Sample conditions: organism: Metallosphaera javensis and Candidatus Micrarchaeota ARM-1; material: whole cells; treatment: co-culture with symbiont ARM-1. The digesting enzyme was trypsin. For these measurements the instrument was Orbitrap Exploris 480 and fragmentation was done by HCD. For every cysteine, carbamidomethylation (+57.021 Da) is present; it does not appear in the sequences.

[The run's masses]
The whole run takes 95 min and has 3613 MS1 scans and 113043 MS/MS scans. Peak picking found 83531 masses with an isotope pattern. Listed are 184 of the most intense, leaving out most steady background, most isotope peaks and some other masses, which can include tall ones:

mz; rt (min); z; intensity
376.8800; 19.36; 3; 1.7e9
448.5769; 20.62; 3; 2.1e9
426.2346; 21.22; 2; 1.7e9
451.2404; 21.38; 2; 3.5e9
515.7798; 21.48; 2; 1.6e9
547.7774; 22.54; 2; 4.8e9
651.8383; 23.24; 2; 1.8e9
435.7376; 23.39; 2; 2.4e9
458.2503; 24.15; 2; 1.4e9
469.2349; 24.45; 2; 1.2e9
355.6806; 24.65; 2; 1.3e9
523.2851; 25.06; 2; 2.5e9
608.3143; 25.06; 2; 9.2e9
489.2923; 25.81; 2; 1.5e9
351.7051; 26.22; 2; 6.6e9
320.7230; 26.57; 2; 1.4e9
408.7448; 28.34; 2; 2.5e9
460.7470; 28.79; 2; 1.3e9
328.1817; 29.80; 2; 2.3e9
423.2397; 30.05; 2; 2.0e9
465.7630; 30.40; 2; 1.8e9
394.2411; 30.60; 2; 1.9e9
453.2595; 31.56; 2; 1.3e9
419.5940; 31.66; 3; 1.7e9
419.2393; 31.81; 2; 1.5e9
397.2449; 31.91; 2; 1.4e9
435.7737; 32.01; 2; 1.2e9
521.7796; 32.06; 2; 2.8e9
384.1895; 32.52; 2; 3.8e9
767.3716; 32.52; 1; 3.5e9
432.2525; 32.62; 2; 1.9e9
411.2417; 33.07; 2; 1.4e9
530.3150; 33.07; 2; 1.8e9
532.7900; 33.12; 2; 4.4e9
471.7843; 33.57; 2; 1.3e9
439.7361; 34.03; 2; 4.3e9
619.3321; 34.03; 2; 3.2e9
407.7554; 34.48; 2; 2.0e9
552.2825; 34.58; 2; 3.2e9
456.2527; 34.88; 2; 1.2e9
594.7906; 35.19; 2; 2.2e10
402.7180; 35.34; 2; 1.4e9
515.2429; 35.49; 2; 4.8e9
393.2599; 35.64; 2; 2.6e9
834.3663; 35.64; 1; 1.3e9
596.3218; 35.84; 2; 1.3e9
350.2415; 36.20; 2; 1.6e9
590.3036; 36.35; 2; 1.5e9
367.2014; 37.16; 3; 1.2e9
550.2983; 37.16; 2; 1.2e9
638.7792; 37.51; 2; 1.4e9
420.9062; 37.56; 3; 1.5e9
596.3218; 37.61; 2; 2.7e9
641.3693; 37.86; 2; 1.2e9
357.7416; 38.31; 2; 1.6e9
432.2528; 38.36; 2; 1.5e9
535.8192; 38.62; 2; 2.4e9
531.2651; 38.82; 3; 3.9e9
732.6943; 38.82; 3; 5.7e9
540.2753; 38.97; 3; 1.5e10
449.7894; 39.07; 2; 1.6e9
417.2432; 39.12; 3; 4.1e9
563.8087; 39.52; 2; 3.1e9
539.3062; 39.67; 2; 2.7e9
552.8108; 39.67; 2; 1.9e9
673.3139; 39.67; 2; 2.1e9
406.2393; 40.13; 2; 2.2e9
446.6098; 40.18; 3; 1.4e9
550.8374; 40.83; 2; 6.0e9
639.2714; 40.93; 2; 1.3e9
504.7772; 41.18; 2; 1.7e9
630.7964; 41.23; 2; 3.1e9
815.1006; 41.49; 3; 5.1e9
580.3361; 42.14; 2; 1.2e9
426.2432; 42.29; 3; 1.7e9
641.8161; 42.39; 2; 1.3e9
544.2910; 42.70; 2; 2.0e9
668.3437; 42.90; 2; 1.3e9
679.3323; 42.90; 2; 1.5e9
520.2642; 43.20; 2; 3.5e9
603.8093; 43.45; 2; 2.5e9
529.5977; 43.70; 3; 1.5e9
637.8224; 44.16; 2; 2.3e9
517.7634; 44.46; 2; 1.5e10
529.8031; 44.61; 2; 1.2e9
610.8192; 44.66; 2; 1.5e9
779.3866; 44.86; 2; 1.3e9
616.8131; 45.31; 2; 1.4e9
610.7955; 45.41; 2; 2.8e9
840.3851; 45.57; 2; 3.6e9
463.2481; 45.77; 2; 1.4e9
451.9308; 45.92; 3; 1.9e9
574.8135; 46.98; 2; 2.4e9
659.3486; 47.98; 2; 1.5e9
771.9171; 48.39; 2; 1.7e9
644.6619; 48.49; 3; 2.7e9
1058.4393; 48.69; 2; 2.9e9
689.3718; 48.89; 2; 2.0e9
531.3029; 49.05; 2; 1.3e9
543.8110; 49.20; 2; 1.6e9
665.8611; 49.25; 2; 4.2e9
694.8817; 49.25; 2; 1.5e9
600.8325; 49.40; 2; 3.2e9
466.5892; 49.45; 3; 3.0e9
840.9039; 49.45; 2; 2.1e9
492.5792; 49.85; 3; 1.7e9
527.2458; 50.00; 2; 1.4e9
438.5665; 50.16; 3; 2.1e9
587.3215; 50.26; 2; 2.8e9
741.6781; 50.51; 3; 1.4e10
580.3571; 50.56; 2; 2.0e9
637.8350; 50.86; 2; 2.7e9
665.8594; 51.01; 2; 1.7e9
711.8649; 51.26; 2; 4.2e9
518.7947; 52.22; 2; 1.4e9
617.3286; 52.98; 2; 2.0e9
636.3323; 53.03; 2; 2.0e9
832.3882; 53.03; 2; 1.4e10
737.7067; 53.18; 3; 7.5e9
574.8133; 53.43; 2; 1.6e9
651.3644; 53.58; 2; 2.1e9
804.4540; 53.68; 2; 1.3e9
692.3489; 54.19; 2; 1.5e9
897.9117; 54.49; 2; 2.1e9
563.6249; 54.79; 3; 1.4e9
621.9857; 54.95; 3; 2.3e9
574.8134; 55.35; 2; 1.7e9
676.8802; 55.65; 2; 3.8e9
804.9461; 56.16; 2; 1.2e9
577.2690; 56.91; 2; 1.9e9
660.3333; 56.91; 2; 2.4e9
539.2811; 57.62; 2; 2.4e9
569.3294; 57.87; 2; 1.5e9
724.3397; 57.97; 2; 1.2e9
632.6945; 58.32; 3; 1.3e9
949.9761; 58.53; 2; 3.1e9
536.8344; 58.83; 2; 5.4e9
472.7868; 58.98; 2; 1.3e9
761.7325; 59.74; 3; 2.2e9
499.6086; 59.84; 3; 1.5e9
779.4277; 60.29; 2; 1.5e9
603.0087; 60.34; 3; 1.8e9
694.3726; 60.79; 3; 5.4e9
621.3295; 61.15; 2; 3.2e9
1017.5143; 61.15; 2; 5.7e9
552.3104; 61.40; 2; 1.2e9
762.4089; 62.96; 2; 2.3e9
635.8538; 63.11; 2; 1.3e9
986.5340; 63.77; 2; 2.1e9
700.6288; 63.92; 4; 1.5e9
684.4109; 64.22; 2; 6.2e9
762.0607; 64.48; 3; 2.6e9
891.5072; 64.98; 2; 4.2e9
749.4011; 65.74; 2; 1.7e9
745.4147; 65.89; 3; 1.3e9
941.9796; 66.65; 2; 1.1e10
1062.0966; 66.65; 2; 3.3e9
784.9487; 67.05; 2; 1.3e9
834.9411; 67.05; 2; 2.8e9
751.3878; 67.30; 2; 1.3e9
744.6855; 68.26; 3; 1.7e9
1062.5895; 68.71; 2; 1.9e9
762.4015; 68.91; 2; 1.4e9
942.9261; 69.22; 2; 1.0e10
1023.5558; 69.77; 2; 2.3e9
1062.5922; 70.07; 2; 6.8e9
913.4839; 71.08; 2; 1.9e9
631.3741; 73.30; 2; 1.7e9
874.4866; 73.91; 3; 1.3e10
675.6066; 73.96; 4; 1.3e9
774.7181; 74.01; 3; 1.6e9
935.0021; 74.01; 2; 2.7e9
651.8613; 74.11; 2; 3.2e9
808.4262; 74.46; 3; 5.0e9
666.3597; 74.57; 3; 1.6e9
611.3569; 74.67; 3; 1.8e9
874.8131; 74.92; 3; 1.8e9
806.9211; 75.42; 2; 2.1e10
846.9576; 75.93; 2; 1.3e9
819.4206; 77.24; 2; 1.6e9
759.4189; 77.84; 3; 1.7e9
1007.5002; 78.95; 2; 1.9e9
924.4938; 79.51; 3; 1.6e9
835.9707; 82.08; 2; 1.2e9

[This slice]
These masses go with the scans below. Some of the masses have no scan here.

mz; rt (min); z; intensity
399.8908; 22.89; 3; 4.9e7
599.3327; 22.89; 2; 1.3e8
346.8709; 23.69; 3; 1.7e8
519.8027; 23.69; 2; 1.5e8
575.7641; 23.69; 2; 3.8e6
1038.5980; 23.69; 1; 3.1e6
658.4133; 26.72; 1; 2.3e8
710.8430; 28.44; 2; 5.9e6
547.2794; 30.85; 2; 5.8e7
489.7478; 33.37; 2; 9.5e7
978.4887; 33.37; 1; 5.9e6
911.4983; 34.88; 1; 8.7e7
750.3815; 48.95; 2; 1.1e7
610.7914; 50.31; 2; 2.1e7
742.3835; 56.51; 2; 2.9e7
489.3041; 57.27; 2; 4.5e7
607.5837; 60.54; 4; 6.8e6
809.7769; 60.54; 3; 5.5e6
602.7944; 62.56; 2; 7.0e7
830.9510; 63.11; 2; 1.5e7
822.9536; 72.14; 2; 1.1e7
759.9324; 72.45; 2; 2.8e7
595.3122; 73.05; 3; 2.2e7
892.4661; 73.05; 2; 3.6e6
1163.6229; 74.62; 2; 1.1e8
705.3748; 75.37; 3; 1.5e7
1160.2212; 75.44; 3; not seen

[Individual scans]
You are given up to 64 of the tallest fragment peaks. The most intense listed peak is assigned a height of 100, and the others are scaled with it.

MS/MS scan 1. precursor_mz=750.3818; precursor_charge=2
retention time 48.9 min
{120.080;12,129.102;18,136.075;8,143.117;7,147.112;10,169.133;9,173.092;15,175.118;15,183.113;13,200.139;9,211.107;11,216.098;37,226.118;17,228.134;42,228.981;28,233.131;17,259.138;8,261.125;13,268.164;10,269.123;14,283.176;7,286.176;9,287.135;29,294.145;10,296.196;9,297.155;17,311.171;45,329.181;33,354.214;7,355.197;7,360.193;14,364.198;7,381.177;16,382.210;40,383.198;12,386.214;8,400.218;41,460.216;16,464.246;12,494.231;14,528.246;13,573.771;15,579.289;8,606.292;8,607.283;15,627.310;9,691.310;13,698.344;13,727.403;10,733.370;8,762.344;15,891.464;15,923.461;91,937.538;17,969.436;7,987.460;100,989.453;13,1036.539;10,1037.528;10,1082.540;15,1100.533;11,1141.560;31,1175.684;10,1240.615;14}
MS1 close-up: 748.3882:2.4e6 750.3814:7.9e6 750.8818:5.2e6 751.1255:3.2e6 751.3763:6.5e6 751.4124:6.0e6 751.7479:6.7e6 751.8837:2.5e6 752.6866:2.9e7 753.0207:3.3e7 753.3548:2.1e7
Assignments: immonium F at 120.080; y1-H2O at 129.102; immonium Y at 136.075; y1 at 147.112; internal TA at 173.092; a2 at 200.139; b2-NH3 at 211.107; internal NT at 216.098; internal PQ at 226.118; b2 at 228.134; internal TAL-H2O at 268.164; internal NTA-H2O at 269.123; internal TAL at 286.176; internal NTA at 287.135; y2 at 294.145; internal PQA at 297.155; b3-H2O at 311.171; b3 at 329.181; y3 at 381.177; b4-H2O at 382.210; b4-NH3 at 383.198; b4 at 400.218; internal PQAY at 460.216; y4-CH4SO at 464.246; y8(2+) at 494.231; y4 at 528.246; internal PQAYF at 607.283; y5-CH4SO at 627.310; y5 at 691.310; y6-CH4SO at 698.344; y6 at 762.344; y8-CH4SO at 923.461; y8-H2O at 969.436; y8 at 987.460; y9-CH4SO at 1036.539; y9-H2O at 1082.540; y9 at 1100.533
First choice: INTALPQAYFSM[Oxidation]K
How sure: confident

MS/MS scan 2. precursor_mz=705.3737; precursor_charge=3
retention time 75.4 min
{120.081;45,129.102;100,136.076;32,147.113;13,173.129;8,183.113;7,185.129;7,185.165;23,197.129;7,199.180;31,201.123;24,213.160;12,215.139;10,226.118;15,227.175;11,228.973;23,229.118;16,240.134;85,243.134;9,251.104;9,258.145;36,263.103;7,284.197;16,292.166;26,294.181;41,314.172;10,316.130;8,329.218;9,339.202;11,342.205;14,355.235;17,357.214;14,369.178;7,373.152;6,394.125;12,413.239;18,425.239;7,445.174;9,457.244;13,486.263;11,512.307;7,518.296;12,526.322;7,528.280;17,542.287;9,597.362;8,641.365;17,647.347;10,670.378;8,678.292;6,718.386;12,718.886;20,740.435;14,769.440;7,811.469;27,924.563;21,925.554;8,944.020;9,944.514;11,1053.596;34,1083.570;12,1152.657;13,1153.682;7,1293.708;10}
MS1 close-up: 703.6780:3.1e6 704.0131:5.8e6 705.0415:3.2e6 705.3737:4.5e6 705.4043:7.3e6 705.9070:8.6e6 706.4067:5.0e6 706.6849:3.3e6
Assignments: none made
First choice: unidentified
Seems to contain ions of: GSLVEIAVIAYKF (2+), giving b3 at 258.145; y2 at 294.181; b4 at 357.214; y3 at 457.244; y4 at 528.280; y5 at 641.365; b7 at 670.378; y6 at 740.435; b8 at 769.440; y7 at 811.469; y9 at 1053.596

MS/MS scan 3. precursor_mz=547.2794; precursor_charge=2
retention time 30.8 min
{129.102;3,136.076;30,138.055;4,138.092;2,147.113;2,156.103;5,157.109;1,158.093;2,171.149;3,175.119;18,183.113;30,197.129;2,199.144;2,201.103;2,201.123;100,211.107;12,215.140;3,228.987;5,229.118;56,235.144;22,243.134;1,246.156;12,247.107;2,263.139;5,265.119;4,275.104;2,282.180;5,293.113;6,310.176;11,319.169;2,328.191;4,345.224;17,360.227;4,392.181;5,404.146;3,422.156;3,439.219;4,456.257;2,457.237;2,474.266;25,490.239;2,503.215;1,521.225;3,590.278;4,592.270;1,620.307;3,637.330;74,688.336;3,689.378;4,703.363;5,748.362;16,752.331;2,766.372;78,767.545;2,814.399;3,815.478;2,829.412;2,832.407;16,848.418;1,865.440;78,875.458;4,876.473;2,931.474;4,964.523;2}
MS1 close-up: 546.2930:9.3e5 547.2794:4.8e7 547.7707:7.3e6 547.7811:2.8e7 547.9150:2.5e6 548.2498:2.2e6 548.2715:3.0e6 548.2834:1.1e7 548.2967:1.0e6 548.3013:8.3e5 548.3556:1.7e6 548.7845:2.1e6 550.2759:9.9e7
Assignments: immonium Y at 136.076; y1-H2O at 157.109; y1-NH3 at 158.093; y1 at 175.119; internal EV-CO at 201.123; internal EV-H2O at 211.107; internal IE-CO at 215.140; internal EV at 229.118; internal IE at 243.134; y2 at 246.156; internal EY-CO at 265.119; internal EY-H2O at 275.104; internal EY at 293.113; b3-H2O at 310.176; y5(2+) at 319.169; y3 at 345.224; internal YEV at 392.181; internal EYE-H2O at 404.146; internal EYE at 422.156; b4-H2O at 439.219; y4-H2O at 456.257; y4 at 474.266; internal EYEV at 521.225; y5-NH3 at 620.307; y5 at 637.330; y6-H2O at 748.362; y6 at 766.372
First choice: E[Methyl]AIEYEVAR
How sure: leaning

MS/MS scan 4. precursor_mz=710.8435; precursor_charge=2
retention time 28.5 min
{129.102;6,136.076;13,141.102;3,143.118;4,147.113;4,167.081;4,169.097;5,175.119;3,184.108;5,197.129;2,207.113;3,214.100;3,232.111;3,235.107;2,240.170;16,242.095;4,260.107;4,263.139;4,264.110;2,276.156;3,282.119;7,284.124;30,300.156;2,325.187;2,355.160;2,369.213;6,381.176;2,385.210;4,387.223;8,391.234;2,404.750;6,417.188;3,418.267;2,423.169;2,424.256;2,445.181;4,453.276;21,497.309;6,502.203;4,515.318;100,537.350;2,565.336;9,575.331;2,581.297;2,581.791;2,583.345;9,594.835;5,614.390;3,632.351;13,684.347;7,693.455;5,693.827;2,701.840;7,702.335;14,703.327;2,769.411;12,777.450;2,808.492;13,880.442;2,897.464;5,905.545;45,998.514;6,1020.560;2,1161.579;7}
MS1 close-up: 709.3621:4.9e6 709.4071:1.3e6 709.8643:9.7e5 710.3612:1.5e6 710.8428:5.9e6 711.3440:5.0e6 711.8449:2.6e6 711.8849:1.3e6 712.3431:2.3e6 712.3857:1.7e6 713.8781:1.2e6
Assignments: immonium Y at 136.076; a2 at 232.111; b2-H2O at 242.095; b2 at 260.107; y2 at 263.139; y7(2+) at 385.210; b3 at 423.169; y5 at 575.331; y10(2+) at 581.297; y6 at 632.351; p-H2O(2+) at 701.840; p-NH3(2+) at 702.335; y7 at 769.411; y8-NH3 at 880.442; y8 at 897.464; y9 at 998.514; y10 at 1161.579
First choice: QMYTQHGGVRPF
How sure: confident

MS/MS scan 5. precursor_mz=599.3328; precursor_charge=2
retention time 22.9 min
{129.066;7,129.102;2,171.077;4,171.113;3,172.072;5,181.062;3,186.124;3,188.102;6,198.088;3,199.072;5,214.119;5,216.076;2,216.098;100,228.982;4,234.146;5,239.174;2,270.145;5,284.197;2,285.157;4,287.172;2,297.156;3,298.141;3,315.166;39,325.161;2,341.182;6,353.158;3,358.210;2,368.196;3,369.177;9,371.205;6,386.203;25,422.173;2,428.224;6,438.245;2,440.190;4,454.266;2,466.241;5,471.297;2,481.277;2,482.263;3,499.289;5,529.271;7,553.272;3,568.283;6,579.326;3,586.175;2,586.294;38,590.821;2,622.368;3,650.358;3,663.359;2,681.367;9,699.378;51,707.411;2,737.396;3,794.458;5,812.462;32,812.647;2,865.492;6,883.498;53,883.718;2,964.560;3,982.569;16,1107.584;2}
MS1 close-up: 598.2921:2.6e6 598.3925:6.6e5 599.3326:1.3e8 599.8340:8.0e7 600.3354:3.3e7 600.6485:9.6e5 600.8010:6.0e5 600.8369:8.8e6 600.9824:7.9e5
Assignments: y1-H2O at 129.102; internal VA at 171.113; internal NV-CO at 186.124; a2 at 188.102; b2-H2O at 198.088; b2-NH3 at 199.072; internal NV at 214.119; b2 at 216.098; y2 at 234.146; internal VAI at 284.197; internal NVA at 285.157; a3 at 287.172; b3-H2O at 297.156; b3-NH3 at 298.141; b3 at 315.166; internal GTGH at 353.158; a4 at 358.210; b4-H2O at 368.196; b4-NH3 at 369.177; y3 at 371.205; b4 at 386.203; y4 at 428.224; b5-H2O at 481.277; b5-NH3 at 482.263; b5 at 499.289; y5 at 529.271; y6-H2O at 568.283; y6 at 586.294; p-NH3(2+) at 590.821; y7-H2O at 681.367; y7 at 699.378; y8-H2O at 794.458; y8 at 812.462; y9-H2O at 865.492; y9 at 883.498; y10-H2O at 964.560; y10 at 982.569
First choice: TNVAIIGTGHSK
How sure: confident

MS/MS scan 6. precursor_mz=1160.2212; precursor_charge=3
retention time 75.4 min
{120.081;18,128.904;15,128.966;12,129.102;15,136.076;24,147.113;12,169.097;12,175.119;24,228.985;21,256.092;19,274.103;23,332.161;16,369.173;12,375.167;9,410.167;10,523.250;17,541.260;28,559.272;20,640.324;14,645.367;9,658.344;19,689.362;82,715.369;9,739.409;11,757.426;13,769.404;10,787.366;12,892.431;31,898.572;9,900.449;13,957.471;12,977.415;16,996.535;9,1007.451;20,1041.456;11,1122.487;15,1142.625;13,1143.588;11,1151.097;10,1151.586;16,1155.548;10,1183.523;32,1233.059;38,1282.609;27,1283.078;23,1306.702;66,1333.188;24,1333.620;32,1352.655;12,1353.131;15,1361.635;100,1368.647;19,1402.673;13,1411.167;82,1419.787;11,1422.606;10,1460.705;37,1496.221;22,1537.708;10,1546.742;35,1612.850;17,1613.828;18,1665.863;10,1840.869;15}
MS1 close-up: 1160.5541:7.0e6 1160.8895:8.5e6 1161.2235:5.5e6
Assignments: immonium Y at 136.076; internal AP at 169.097; y1 at 175.119; b3-H2O at 256.092; b3 at 274.103; internal APY at 332.161; b4-H2O at 369.173; b6-H2O at 541.260; b6 at 559.272; b7-H2O at 640.324; b7 at 658.344; b8-H2O at 739.409; y9 at 892.431; y18(2+) at 977.415; b11-H2O at 996.535; y10 at 1007.451; y20(2+) at 1041.456; y11 at 1122.487; y23(2+) at 1183.523; y24(2+) at 1233.059; y25(2+) at 1282.609; y27-NH3(2+) at 1353.131; y27(2+) at 1361.635; y28-NH3(2+) at 1402.673; y28(2+) at 1411.167; y14 at 1422.606; y29(2+) at 1460.705; y30(2+) at 1496.221; y31(2+) at 1546.742
First choice: DGTITAVVGTVVGNLGAPYRDANDDDSGNVMSAAR
How sure: fairly confident

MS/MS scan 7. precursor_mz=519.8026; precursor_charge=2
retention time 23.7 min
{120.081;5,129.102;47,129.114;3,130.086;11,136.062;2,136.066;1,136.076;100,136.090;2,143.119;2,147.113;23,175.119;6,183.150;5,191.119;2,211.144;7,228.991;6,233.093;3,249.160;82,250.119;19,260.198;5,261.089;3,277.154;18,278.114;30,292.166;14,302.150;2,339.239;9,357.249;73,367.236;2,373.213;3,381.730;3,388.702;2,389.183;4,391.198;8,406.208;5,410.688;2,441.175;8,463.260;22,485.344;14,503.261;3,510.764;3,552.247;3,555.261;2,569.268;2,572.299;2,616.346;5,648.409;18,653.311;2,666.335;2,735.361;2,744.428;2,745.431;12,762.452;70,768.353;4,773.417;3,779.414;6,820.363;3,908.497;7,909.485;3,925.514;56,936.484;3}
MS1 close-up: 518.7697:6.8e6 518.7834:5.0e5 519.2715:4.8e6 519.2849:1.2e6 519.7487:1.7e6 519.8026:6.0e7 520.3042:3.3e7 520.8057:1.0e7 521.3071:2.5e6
Assignments: y1-H2O at 129.102; y1-NH3 at 130.086; immonium Y at 136.076; y1 at 147.113; internal PL-CO at 183.150; internal PL at 211.144; a2 at 249.160; internal YN-CO at 250.119; y2 at 260.198; b2 at 277.154; internal YN at 278.114; internal YK at 292.166; y3-H2O at 339.239; y3 at 357.249; y6-NH3(2+) at 373.213; y6(2+) at 381.730; b3 at 391.198; internal NYK at 406.208; internal YNY at 441.175; y7(2+) at 463.260; y4 at 485.344; internal NYKP at 503.261; internal YNYK at 569.268; y5 at 648.409; y6-NH3 at 745.431; y6 at 762.452; b6 at 779.414; y7-NH3 at 908.497; y7 at 925.514
First choice: IYNYKPLK
How sure: confident

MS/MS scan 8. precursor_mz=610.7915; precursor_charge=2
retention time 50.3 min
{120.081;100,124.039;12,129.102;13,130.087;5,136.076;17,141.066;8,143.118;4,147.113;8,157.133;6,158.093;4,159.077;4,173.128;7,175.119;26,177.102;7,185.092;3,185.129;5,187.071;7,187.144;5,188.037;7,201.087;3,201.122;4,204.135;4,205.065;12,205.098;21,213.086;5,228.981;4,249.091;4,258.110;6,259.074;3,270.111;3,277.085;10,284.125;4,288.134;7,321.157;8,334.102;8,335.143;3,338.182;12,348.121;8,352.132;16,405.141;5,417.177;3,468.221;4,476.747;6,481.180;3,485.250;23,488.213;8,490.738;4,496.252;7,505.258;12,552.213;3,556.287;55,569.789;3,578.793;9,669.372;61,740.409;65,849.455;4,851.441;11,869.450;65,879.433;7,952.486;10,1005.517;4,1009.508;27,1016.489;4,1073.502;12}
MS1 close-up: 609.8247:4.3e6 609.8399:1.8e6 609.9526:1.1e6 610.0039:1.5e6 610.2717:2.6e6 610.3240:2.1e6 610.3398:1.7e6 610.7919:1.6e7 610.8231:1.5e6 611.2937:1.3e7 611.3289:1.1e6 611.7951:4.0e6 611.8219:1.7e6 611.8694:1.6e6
Assignments: immonium F at 120.081; immonium Y at 136.076; internal AL-CO at 157.133; y1-NH3 at 158.093; y1 at 175.119; a2 at 177.102; internal AL at 185.129; internal EA at 201.087; internal GM[Oxidation] at 205.065; b2 at 205.098; internal M[Oxidation]E-CO at 249.091; internal M[Oxidation]E-H2O at 259.074; internal M[Oxidation]E at 277.085; b3-CH4SO at 288.134; y2-NH3 at 321.157; y2 at 338.182; internal M[Oxidation]EA at 348.121; b3 at 352.132; internal GM[Oxidation]EA at 405.141; b4-CH4SO at 417.177; y3-NH3 at 468.221; b4 at 481.180; y3 at 485.250; b5-CH4SO at 488.213; b5 at 552.213; y4 at 556.287; p-CH4SO(2+) at 578.793; y5 at 669.372; y6 at 740.409; y7-H2O at 851.441; y7 at 869.450; y8-CH4SO at 952.486; y9-CH4SO at 1009.508; y8 at 1016.489; y9 at 1073.502
First choice: FGM[Oxidation]EALAFYR
How sure: confident

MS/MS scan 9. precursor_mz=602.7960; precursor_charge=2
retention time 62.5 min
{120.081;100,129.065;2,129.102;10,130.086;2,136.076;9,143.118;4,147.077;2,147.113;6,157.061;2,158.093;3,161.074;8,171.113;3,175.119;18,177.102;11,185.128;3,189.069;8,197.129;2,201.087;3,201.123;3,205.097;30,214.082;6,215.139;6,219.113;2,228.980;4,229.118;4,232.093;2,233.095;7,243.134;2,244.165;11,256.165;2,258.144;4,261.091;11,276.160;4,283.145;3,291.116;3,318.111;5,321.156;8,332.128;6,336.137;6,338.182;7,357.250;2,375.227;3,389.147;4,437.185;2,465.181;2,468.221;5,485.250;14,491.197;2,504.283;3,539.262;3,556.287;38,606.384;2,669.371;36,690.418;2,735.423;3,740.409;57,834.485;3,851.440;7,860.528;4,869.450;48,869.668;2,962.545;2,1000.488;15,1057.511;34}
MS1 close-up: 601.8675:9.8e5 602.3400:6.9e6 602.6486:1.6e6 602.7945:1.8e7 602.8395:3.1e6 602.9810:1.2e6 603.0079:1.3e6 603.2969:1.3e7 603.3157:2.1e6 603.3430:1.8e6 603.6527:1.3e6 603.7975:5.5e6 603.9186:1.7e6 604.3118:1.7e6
Relative to scan 8, this peptide measures about 15.99 Da lighter. Shared peaks include scan 8's b2, y1, y2, y3, y4, y5, y6 and y7. Shifted by that mass: that scan's b3 to 336.137, b4 to 465.181, y8 to 1000.488, y9 to 1057.511.
Assignments: immonium F at 120.081; immonium Y at 136.076; y1-NH3 at 158.093; internal GM-CO at 161.074; y1 at 175.119; a2 at 177.102; internal AL at 185.128; internal GM at 189.069; internal EA at 201.087; b2 at 205.097; internal AF at 219.113; internal ME-CO at 233.095; internal ALA at 256.165; internal ME at 261.091; internal GME at 318.111; y2-NH3 at 321.156; internal MEA at 332.128; b3 at 336.137; y2 at 338.182; internal GMEA at 389.147; a4 at 437.185; b4 at 465.181; y3-NH3 at 468.221; y3 at 485.250; y4-NH3 at 539.262; y4 at 556.287; y5 at 669.371; y6 at 740.409; y7-H2O at 851.440; y7 at 869.450; y8 at 1000.488; y9 at 1057.511
First choice: FGMEALAFYR
How sure: confident

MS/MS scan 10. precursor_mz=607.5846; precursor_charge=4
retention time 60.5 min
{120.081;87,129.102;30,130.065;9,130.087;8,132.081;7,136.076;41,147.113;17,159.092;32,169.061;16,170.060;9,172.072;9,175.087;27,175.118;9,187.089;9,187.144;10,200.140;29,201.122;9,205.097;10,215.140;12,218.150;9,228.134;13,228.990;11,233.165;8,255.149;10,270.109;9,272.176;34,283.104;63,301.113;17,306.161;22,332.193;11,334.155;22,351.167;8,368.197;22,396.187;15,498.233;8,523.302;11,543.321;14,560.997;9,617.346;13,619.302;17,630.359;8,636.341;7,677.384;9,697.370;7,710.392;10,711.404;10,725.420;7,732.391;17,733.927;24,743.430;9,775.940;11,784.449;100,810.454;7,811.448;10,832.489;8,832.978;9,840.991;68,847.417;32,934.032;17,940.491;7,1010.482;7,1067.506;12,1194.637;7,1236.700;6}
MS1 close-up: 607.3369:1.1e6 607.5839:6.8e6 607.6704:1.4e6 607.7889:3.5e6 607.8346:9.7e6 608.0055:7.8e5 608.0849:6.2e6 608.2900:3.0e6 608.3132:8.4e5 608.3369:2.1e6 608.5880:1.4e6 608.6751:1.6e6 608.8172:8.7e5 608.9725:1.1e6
Assignments: immonium F at 120.081; y1-H2O at 129.102; y1-NH3 at 130.087; y1 at 147.113; immonium W at 159.092; b2-H2O at 169.061; internal GN at 172.072; internal IT-CO at 187.144; y2-H2O at 200.140; y2-NH3 at 201.122; internal IT at 215.140; y2 at 218.150; internal NL at 228.134; b3-H2O at 283.104; b3 at 301.113; internal FW-CO at 306.161; y3 at 332.193; internal FW at 334.155; b4-H2O at 396.187; y14(3+) at 523.302; y15(3+) at 560.997; y6 at 630.359; y12(2+) at 677.384; y13-NH3(2+) at 725.420; y13(2+) at 733.927; y14-NH3(2+) at 775.940; y14(2+) at 784.449; y15(2+) at 840.991; y16(2+) at 934.032
First choice: EGNLFWITLNRPDKLNALNAK
How sure: confident

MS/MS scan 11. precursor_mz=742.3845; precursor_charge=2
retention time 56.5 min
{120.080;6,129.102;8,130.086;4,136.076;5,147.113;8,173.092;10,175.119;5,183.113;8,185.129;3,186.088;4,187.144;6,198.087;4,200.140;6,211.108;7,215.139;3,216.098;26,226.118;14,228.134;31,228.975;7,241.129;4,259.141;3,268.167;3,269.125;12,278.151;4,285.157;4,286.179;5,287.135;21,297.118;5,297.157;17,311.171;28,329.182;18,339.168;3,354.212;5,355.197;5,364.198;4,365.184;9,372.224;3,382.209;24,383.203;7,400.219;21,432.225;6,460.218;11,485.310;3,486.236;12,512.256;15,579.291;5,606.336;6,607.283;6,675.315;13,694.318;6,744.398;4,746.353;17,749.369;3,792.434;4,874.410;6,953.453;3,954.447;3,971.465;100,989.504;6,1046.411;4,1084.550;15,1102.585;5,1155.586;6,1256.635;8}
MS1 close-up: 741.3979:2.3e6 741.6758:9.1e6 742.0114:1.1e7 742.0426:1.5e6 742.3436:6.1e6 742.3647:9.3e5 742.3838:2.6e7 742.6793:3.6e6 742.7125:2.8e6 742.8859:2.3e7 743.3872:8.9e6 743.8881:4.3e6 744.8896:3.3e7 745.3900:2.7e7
Against scan 1, this peptide measures about 15.99 Da lighter. The peaks in common include that scan's b2, b3, b4 and y1. Shifted by that mass: scan 1's y2 to 278.151, y3 to 365.184, y4 to 512.256, y5 to 675.315, y6 to 746.353.
Assignments: immonium F at 120.080; y1-H2O at 129.102; y1-NH3 at 130.086; immonium Y at 136.076; y1 at 147.113; internal TA at 173.092; internal AL at 185.129; internal NT-H2O at 198.087; a2 at 200.140; b2-NH3 at 211.108; internal NT at 216.098; internal PQ at 226.118; b2 at 228.134; internal NTA-H2O at 269.125; y2 at 278.151; internal NTA at 287.135; internal PQA at 297.157; b3-H2O at 311.171; b3 at 329.182; y3 at 365.184; a4 at 372.224; b4-H2O at 382.209; b4 at 400.219; internal PQAY at 460.218; y8(2+) at 486.236; y4 at 512.256; internal PQAYF at 607.283; y5 at 675.315; internal PQAYFS at 694.318; y6 at 746.353; y7 at 874.410; y8-H2O at 953.453; y8-NH3 at 954.447; y8 at 971.465; y9 at 1084.550; y10 at 1155.586; y11 at 1256.635
First choice: INTALPQAYFSMK
How sure: confident

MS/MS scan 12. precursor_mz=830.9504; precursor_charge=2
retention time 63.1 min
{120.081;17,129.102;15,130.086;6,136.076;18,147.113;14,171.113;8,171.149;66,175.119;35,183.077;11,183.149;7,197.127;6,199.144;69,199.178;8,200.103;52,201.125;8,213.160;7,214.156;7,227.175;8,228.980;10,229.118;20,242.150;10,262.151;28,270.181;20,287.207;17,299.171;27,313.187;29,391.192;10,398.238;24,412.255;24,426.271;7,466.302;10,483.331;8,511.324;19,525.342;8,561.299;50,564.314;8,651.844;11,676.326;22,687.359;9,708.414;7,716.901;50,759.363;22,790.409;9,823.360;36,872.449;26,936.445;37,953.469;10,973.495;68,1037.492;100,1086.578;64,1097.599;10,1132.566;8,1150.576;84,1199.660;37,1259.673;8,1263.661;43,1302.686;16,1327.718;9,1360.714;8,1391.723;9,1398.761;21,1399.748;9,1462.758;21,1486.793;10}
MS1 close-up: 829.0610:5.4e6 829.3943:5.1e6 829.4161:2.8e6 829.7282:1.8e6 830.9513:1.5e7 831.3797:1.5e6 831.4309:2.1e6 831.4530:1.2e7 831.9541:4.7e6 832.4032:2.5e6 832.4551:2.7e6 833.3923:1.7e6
Assignments: internal VA at 171.113; a2 at 171.149; y1 at 175.119; b2 at 199.144; internal LL-CO at 199.178; internal AQ at 200.103; internal QL-CO at 214.156; internal LL at 227.175; internal QL at 242.150; y2 at 262.151; b3 at 270.181; internal VAQ at 299.171; internal AQL at 313.187; y3 at 391.192; b4 at 398.238; internal VAQL at 412.255; internal AQLL at 426.271; a5 at 483.331; b5 at 511.324; y5 at 561.299; y6 at 676.326; y12-H2O(2+) at 687.359; y7-CH4SO at 759.363; y7 at 823.360; y8-CH4SO at 872.449; y8 at 936.445; y9-CH4SO at 973.495; y9 at 1037.492; y10-CH4SO at 1086.578; y10-H2O at 1132.566; y10 at 1150.576; y11-CH4SO at 1199.660; y11 at 1263.661; y12-CH4SO at 1327.718; y12 at 1391.723; y13-CH4SO at 1398.761; b13 at 1399.748; y13 at 1462.758; b14 at 1486.793
First choice: VVAQLLTLM[Oxidation]DGLESR
How sure: confident

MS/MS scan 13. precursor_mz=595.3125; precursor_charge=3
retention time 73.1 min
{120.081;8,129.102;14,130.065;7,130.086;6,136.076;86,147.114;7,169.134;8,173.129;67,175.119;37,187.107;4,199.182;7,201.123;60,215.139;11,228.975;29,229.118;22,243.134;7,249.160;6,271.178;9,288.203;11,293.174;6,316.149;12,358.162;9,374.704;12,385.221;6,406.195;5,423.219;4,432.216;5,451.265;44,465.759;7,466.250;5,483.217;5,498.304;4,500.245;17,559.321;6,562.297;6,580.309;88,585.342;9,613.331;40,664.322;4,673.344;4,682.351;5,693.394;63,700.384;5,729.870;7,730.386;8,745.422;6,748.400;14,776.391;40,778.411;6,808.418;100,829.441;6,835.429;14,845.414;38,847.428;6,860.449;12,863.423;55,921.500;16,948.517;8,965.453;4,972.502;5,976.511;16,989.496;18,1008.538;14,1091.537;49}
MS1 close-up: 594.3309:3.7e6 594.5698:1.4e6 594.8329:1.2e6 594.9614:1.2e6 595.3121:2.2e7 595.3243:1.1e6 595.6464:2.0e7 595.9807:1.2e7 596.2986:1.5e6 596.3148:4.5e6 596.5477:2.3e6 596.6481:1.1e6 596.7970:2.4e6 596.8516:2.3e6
Assignments: immonium Y at 136.076; y1 at 175.119; a2 at 201.123; internal IE-CO at 215.139; b2 at 229.118; internal IE at 243.134; y2-NH3 at 271.178; y2 at 288.203; internal SLD at 316.149; internal DIE at 358.162; b3 at 385.221; internal IEY at 406.195; b7(2+) at 432.216; y3 at 451.265; b4-NH3 at 483.217; internal IRDL at 498.304; b4 at 500.245; y4-H2O at 562.297; y4 at 580.309; b5 at 613.331; y5 at 693.394; a6 at 748.400; b6 at 776.391; y12(2+) at 778.411; y6 at 808.418; a7 at 835.429; b7-H2O at 845.414; b7 at 863.423; y7 at 921.500; a8 at 948.517; b8 at 976.511; y8 at 1008.538; b9 at 1091.537
First choice: DIRDLYSLDIEYLR
How sure: confident

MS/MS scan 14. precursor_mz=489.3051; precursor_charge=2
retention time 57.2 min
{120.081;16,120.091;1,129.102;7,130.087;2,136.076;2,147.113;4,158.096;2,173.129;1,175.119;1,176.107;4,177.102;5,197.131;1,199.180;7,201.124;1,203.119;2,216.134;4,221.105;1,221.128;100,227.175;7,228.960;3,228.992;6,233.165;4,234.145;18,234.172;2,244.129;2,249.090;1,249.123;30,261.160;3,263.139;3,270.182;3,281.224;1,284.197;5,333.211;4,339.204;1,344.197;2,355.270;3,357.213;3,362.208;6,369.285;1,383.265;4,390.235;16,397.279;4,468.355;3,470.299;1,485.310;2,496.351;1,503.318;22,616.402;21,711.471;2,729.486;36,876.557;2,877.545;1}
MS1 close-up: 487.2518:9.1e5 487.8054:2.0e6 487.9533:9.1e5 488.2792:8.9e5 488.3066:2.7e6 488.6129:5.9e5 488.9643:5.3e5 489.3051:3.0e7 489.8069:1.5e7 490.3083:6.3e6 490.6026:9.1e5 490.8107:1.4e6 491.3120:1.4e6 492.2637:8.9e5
Assignments: immonium F at 120.081; y1-H2O at 129.102; y1-NH3 at 130.087; y1 at 147.113; internal LL-CO at 199.180; y2-H2O at 216.134; a2 at 221.128; internal LL at 227.175; internal FL-CO at 233.165; y2 at 234.145; internal GVS at 244.129; b2 at 249.123; internal FL at 261.160; internal LGV at 270.182; internal LLG at 284.197; y3 at 333.211; b3-H2O at 344.197; internal LGVS at 357.213; b3 at 362.208; internal LLGV at 383.265; y4 at 390.235; internal LLLG at 397.279; y5-H2O at 485.310; y5 at 503.318; y6 at 616.402; y7-H2O at 711.471; y7 at 729.486; y8 at 876.557
First choice: TFLLLGVSK
How sure: confident

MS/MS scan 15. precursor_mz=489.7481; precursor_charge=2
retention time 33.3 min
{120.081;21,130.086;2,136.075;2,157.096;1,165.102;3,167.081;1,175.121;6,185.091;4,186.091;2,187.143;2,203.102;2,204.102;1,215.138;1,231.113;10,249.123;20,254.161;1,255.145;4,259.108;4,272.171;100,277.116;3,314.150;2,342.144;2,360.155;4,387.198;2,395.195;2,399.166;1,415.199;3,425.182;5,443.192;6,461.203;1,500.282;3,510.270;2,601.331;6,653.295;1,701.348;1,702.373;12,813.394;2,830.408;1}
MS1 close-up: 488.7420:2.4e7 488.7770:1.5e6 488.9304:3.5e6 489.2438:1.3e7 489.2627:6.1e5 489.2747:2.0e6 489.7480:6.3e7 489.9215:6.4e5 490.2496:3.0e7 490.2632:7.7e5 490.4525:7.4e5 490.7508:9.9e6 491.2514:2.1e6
Assignments: immonium F at 120.081; y1 at 175.121; internal TT-H2O at 185.091; internal TI-CO at 187.143; internal TT at 203.102; internal TI at 215.138; a2 at 249.123; y2-H2O at 254.161; y2-NH3 at 255.145; b2-H2O at 259.108; y2 at 272.171; b2 at 277.116; b3-H2O at 360.155; y3 at 387.198; b4-H2O at 461.203; y4 at 500.282; y5 at 601.331; y6 at 702.373
First choice: EFTTIDPR
How sure: confident

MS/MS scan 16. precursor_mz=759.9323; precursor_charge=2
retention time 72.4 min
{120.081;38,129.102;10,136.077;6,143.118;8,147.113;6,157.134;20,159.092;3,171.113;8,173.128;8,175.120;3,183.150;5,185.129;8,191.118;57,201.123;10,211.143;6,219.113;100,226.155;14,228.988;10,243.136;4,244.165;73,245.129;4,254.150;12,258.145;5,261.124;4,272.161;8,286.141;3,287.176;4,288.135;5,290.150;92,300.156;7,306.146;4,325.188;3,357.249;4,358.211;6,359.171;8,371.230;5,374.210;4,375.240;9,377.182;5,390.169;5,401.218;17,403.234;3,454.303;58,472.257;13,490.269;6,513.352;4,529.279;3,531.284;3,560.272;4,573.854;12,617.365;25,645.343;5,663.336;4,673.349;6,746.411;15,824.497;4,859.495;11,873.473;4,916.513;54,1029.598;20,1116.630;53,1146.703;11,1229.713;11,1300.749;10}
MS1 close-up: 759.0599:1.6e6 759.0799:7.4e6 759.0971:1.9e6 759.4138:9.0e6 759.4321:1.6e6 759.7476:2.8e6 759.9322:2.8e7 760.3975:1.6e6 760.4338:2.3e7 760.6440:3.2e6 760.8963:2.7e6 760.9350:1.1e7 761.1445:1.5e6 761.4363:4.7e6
Assignments: immonium F at 120.081; y1-H2O at 129.102; immonium Y at 136.077; internal LG-CO at 143.118; y1 at 147.113; internal AI-CO at 157.134; internal LG at 171.113; internal IS-CO at 173.128; internal PL-CO at 183.150; internal AI at 185.129; a2 at 191.118; internal IS at 201.123; internal PL at 211.143; b2 at 219.113; y2-H2O at 226.155; internal IE at 243.136; y2 at 244.165; internal AIS-H2O at 254.150; internal SLG at 258.145; internal YP at 261.124; internal AIS at 272.161; b3 at 290.150; internal GIE at 300.156; y3 at 357.249; internal ISLG at 371.230; internal YPL at 374.210; a4 at 375.240; internal EYP at 390.169; b4 at 403.234; y4 at 454.303; b5-H2O at 472.257; b5 at 490.269; y5 at 617.365; y6 at 746.411; y7 at 859.495; y8 at 916.513; y9 at 1029.598; y10 at 1116.630; y11 at 1229.713; y12 at 1300.749
First choice: AFAISLGIEYPLPK
How sure: confident

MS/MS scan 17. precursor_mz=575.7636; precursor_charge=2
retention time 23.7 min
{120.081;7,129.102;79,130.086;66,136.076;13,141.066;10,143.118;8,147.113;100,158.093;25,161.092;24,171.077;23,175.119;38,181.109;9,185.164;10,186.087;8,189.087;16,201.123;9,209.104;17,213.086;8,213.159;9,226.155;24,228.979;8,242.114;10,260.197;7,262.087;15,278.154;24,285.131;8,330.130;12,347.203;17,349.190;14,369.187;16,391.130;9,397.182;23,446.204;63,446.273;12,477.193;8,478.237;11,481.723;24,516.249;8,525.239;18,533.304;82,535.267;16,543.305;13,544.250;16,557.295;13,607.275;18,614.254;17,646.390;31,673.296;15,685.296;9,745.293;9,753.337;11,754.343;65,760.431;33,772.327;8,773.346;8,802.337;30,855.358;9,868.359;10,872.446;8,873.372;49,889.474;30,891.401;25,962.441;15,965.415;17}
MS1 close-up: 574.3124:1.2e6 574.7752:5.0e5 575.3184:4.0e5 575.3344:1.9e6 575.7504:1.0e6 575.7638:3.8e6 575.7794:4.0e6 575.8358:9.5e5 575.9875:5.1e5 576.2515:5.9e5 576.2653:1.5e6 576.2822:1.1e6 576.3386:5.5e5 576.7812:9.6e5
Assignments: immonium F at 120.081; y1-H2O at 129.102; y1-NH3 at 130.086; y1 at 147.113; a2 at 161.092; b2-H2O at 171.077; internal AH-CO at 181.109; b2 at 189.087; internal AH at 209.104; b3-H2O at 242.114; y2 at 278.154; internal EEA at 330.130; y3 at 349.190; a4 at 369.187; b4 at 397.182; y7(2+) at 446.204; y4 at 478.237; y8(2+) at 481.723; y9(2+) at 525.239; b5 at 544.250; y5 at 607.275; b6 at 673.296; y6 at 754.343; b7 at 802.337; b8-H2O at 855.358; b8 at 873.372; y7 at 891.401; y8 at 962.441
First choice: TSAHFEEAMK
How sure: confident

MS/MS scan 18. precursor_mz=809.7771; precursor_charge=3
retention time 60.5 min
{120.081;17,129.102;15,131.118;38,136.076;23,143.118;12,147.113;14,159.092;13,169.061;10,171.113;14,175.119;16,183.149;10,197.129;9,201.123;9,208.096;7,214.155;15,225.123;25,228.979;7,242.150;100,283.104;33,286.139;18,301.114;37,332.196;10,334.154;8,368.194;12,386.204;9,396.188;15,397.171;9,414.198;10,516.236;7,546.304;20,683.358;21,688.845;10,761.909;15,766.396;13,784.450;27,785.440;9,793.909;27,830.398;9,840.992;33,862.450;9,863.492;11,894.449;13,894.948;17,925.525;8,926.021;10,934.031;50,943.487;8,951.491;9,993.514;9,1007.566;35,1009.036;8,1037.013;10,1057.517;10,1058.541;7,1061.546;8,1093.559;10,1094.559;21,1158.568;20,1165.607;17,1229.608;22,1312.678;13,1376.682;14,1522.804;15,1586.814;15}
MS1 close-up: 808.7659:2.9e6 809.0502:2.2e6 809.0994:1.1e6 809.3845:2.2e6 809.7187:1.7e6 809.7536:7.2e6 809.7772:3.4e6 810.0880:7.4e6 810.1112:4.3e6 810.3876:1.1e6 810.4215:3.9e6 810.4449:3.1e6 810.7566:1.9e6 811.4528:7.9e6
Same neutral mass as scan 10, at another charge and at about the same time. Recurring here: scan 10's b3, y1, y3, y14(2+), y15(2+) and y16(2+).
Assignments: immonium F at 120.081; y1-H2O at 129.102; y1 at 147.113; immonium W at 159.092; b2-H2O at 169.061; y2-NH3 at 201.123; b3-H2O at 283.104; b3 at 301.114; y3 at 332.196; a4 at 386.204; b4-H2O at 396.188; b4-NH3 at 397.171; b4 at 414.198; y14(2+) at 784.450; y15(2+) at 840.992; y16-NH3(2+) at 925.525; y16-NH3(2+) isotope at 926.021; y16(2+) at 934.031; y17(2+) at 1007.566
First choice: EGNLFWITLNRPDKLNALNAK
How sure: fairly confident

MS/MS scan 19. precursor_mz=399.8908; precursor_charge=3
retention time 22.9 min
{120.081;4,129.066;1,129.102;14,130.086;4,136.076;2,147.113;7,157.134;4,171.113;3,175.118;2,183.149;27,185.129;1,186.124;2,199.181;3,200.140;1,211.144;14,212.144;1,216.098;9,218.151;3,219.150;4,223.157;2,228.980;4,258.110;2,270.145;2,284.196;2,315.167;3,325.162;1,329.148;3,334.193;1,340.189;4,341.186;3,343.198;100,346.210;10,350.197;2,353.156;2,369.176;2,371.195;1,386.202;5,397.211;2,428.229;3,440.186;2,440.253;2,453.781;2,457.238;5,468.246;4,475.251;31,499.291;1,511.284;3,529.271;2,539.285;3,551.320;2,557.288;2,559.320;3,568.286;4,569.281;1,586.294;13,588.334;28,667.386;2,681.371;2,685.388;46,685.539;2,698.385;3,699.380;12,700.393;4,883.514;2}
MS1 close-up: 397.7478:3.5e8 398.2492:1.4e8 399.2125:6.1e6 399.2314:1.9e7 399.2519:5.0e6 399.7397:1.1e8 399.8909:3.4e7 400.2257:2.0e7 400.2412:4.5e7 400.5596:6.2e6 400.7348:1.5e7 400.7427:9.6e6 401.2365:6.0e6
Same neutral mass as scan 5, at another charge and at about the same time. Shared peaks include that scan's b3, b4, b5, y4, y5, y6, y7 and y9.
Assignments: y1-H2O at 129.102; y1-NH3 at 130.086; y1 at 147.113; b2 at 216.098; b3 at 315.167; y7-H2O(2+) at 341.186; y7(2+) at 350.197; b4-NH3 at 369.176; b4 at 386.202; y4 at 428.229; b5 at 499.291; y5 at 529.271; y6-H2O at 568.286; y6 at 586.294; y7-H2O at 681.371; y7 at 699.380; y9 at 883.514
First choice: TNVAIIGTGHSK
How sure: confident

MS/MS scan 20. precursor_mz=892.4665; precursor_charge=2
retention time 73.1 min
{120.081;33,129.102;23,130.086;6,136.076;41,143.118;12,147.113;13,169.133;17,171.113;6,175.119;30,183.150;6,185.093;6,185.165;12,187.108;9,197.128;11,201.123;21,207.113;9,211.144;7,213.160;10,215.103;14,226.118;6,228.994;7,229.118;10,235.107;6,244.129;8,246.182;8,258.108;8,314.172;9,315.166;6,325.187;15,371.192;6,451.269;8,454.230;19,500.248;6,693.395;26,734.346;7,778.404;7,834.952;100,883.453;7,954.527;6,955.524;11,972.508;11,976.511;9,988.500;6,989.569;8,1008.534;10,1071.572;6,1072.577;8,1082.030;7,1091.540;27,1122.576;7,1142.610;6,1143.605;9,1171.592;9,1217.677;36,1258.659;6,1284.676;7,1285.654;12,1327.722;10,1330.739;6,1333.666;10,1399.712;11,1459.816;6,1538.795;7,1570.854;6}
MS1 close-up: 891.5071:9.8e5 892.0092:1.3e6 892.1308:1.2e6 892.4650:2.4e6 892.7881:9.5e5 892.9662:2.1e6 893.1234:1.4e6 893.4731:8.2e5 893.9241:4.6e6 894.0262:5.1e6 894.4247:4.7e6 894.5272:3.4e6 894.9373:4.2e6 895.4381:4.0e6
The same neutral mass as scan 13, at another charge and at about the same time. Shared peaks include scan 13's b4, b8, b9, y1, y3, y5, y8 and y12(2+).
Assignments: immonium Y at 136.076; y1 at 175.119; a2 at 201.123; b2 at 229.118; y3 at 451.269; b4 at 500.248; y5 at 693.395; y12(2+) at 778.404; y13(2+) at 834.952; p-H2O(2+) at 883.453; b8 at 976.511; y8 at 1008.534; b9 at 1091.540; y9 at 1171.592; y10 at 1284.676; b11 at 1333.666; y11 at 1399.712; y12-NH3 at 1538.795
First choice: DIRDLYSLDIEYLR
How sure: confident

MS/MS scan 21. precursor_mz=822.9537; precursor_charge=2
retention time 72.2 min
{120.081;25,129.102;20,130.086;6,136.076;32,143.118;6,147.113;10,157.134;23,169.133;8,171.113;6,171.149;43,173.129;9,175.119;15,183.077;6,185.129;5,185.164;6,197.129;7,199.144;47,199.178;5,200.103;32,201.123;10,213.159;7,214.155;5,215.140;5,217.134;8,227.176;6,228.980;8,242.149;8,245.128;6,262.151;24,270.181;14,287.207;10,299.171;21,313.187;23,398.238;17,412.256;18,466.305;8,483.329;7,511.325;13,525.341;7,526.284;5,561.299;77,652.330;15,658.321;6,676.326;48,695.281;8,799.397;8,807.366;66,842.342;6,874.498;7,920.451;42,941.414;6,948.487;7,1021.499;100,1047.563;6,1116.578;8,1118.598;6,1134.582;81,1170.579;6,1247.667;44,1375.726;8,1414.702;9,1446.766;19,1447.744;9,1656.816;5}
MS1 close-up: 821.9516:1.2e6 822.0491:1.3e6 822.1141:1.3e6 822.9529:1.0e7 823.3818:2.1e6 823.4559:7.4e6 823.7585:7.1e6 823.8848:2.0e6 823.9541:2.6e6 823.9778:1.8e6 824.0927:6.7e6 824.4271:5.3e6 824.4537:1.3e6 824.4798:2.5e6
Relative to scan 12, the neutral mass is about 15.99 Da lighter. The peaks in common include that scan's b2, b3, b4, b5, y1, y2, y5 and y6. Moved by the same mass: scan 12's y7 to 807.366, y8 to 920.451, y9 to 1021.499, y10 to 1134.582, y11 to 1247.667.
Assignments: internal VA-CO at 143.118; internal VA at 171.113; a2 at 171.149; y1 at 175.119; internal LT-H2O at 197.129; b2 at 199.144; internal AQ at 200.103; internal QL-CO at 214.155; internal LT at 215.140; internal LL at 227.176; internal QL at 242.149; y2-NH3 at 245.128; y2 at 262.151; b3 at 270.181; internal VAQ at 299.171; internal AQL at 313.187; b4 at 398.238; internal VAQL at 412.256; a5 at 483.329; b5 at 511.325; y5 at 561.299; y6-H2O at 658.321; y6 at 676.326; y7 at 807.366; y8 at 920.451; y9 at 1021.499; y10-H2O at 1116.578; y10 at 1134.582; y11 at 1247.667; y12 at 1375.726; y13 at 1446.766
First choice: VVAQLLTLMDGLESR
How sure: confident

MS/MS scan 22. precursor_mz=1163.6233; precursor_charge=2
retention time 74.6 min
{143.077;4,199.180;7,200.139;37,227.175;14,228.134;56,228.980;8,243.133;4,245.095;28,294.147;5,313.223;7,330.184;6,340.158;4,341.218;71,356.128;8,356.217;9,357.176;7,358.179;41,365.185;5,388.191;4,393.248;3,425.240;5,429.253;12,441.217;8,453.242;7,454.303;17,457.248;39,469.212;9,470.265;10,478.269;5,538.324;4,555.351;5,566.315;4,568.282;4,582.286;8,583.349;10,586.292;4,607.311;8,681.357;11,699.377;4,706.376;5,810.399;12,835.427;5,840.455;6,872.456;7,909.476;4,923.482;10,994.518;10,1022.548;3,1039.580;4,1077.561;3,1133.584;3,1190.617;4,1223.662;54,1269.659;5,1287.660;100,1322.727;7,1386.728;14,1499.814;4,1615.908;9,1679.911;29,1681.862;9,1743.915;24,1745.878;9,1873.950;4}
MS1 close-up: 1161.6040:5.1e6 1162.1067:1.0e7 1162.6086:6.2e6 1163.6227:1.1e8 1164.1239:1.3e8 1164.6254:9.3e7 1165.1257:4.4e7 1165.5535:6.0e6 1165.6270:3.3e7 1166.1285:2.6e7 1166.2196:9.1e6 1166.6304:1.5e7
Assignments: internal IL-CO at 199.180; a2 at 200.139; internal IL at 227.175; b2 at 228.134; internal LE at 243.133; internal PM[Oxidation] at 245.095; y2 at 294.147; a3 at 313.223; internal PGGGA at 340.158; b3 at 341.218; internal LLE at 356.217; internal PM[Oxidation]I at 358.179; y3 at 365.185; internal PGGGAI at 453.242; b4 at 454.303; internal PM[Oxidation]IV at 457.248; y4 at 478.269; a5 at 555.351; b5-NH3 at 566.315; b5 at 583.349; y5 at 607.311; y6 at 706.376; b7-NH3 at 810.399; y7 at 835.427; y17-CH4SO(2+) at 840.455; y17(2+) at 872.456; b8-NH3 at 923.482; b9-NH3 at 1022.548; b9 at 1039.580; y11 at 1133.584; y12 at 1190.617; y13-CH4SO at 1223.662; y13-H2O at 1269.659; y13 at 1287.660; y14-CH4SO at 1322.727; y14 at 1386.728; y15 at 1499.814; y17-CH4SO at 1679.911; y17 at 1743.915
First choice: NILLEPM[Oxidation]IVPGGGAIEVELAM[Oxidation]K
How sure: confident

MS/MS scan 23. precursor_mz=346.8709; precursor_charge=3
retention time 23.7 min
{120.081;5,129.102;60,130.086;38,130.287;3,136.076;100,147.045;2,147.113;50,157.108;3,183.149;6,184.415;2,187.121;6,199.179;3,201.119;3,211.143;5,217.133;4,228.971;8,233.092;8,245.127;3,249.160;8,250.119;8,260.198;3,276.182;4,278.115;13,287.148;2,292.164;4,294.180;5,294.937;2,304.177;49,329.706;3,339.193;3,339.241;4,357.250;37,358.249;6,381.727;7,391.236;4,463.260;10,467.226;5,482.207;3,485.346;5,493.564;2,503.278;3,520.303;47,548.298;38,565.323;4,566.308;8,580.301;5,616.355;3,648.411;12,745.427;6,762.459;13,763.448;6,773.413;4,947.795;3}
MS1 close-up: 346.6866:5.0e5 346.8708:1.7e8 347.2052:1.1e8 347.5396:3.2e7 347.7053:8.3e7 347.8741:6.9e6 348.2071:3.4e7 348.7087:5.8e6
The same neutral mass as scan 7, in a different charge state and at about the same time. The peaks in common include scan 7's y1, y2, y3, y4, y5, y6, y6(2+) and y7(2+).
Assignments: y1-H2O at 129.102; y1-NH3 at 130.086; immonium Y at 136.076; y1 at 147.113; internal PL-CO at 183.149; internal PL at 211.143; a2 at 249.160; internal YN-CO at 250.119; y2 at 260.198; internal YN at 278.115; internal YK at 292.164; y3-H2O at 339.241; y3 at 357.250; y6(2+) at 381.727; y7(2+) at 463.260; y4 at 485.346; y5 at 648.411; y6-NH3 at 745.427; y6 at 762.459
First choice: IYNYKPLK
How sure: confident

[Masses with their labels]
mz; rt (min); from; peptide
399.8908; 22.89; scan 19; TNVAIIGTGHSK
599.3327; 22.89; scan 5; TNVAIIGTGHSK
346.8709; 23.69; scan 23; IYNYKPLK
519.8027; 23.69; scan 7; IYNYKPLK
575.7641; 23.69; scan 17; TSAHFEEAMK
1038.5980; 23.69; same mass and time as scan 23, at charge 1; IYNYKPLK
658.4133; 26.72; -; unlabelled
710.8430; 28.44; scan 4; QMYTQHGGVRPF
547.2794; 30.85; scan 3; E[Methyl]AIEYEVAR (uncertain)
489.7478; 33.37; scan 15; EFTTIDPR
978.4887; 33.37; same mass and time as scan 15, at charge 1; EFTTIDPR
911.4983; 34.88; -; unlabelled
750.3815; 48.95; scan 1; INTALPQAYFSM[Oxidation]K
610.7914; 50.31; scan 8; FGM[Oxidation]EALAFYR
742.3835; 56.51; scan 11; INTALPQAYFSMK
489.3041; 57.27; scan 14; TFLLLGVSK
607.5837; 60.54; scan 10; EGNLFWITLNRPDKLNALNAK
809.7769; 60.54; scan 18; EGNLFWITLNRPDKLNALNAK
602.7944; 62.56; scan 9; FGMEALAFYR
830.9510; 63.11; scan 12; VVAQLLTLM[Oxidation]DGLESR
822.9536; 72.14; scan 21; VVAQLLTLMDGLESR
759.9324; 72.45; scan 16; AFAISLGIEYPLPK
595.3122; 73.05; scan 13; DIRDLYSLDIEYLR
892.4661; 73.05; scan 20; DIRDLYSLDIEYLR
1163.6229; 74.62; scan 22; NILLEPM[Oxidation]IVPGGGAIEVELAM[Oxidation]K
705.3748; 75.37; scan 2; unlabelled
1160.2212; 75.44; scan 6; DGTITAVVGTVVGNLGAPYRDANDDDSGNVMSAAR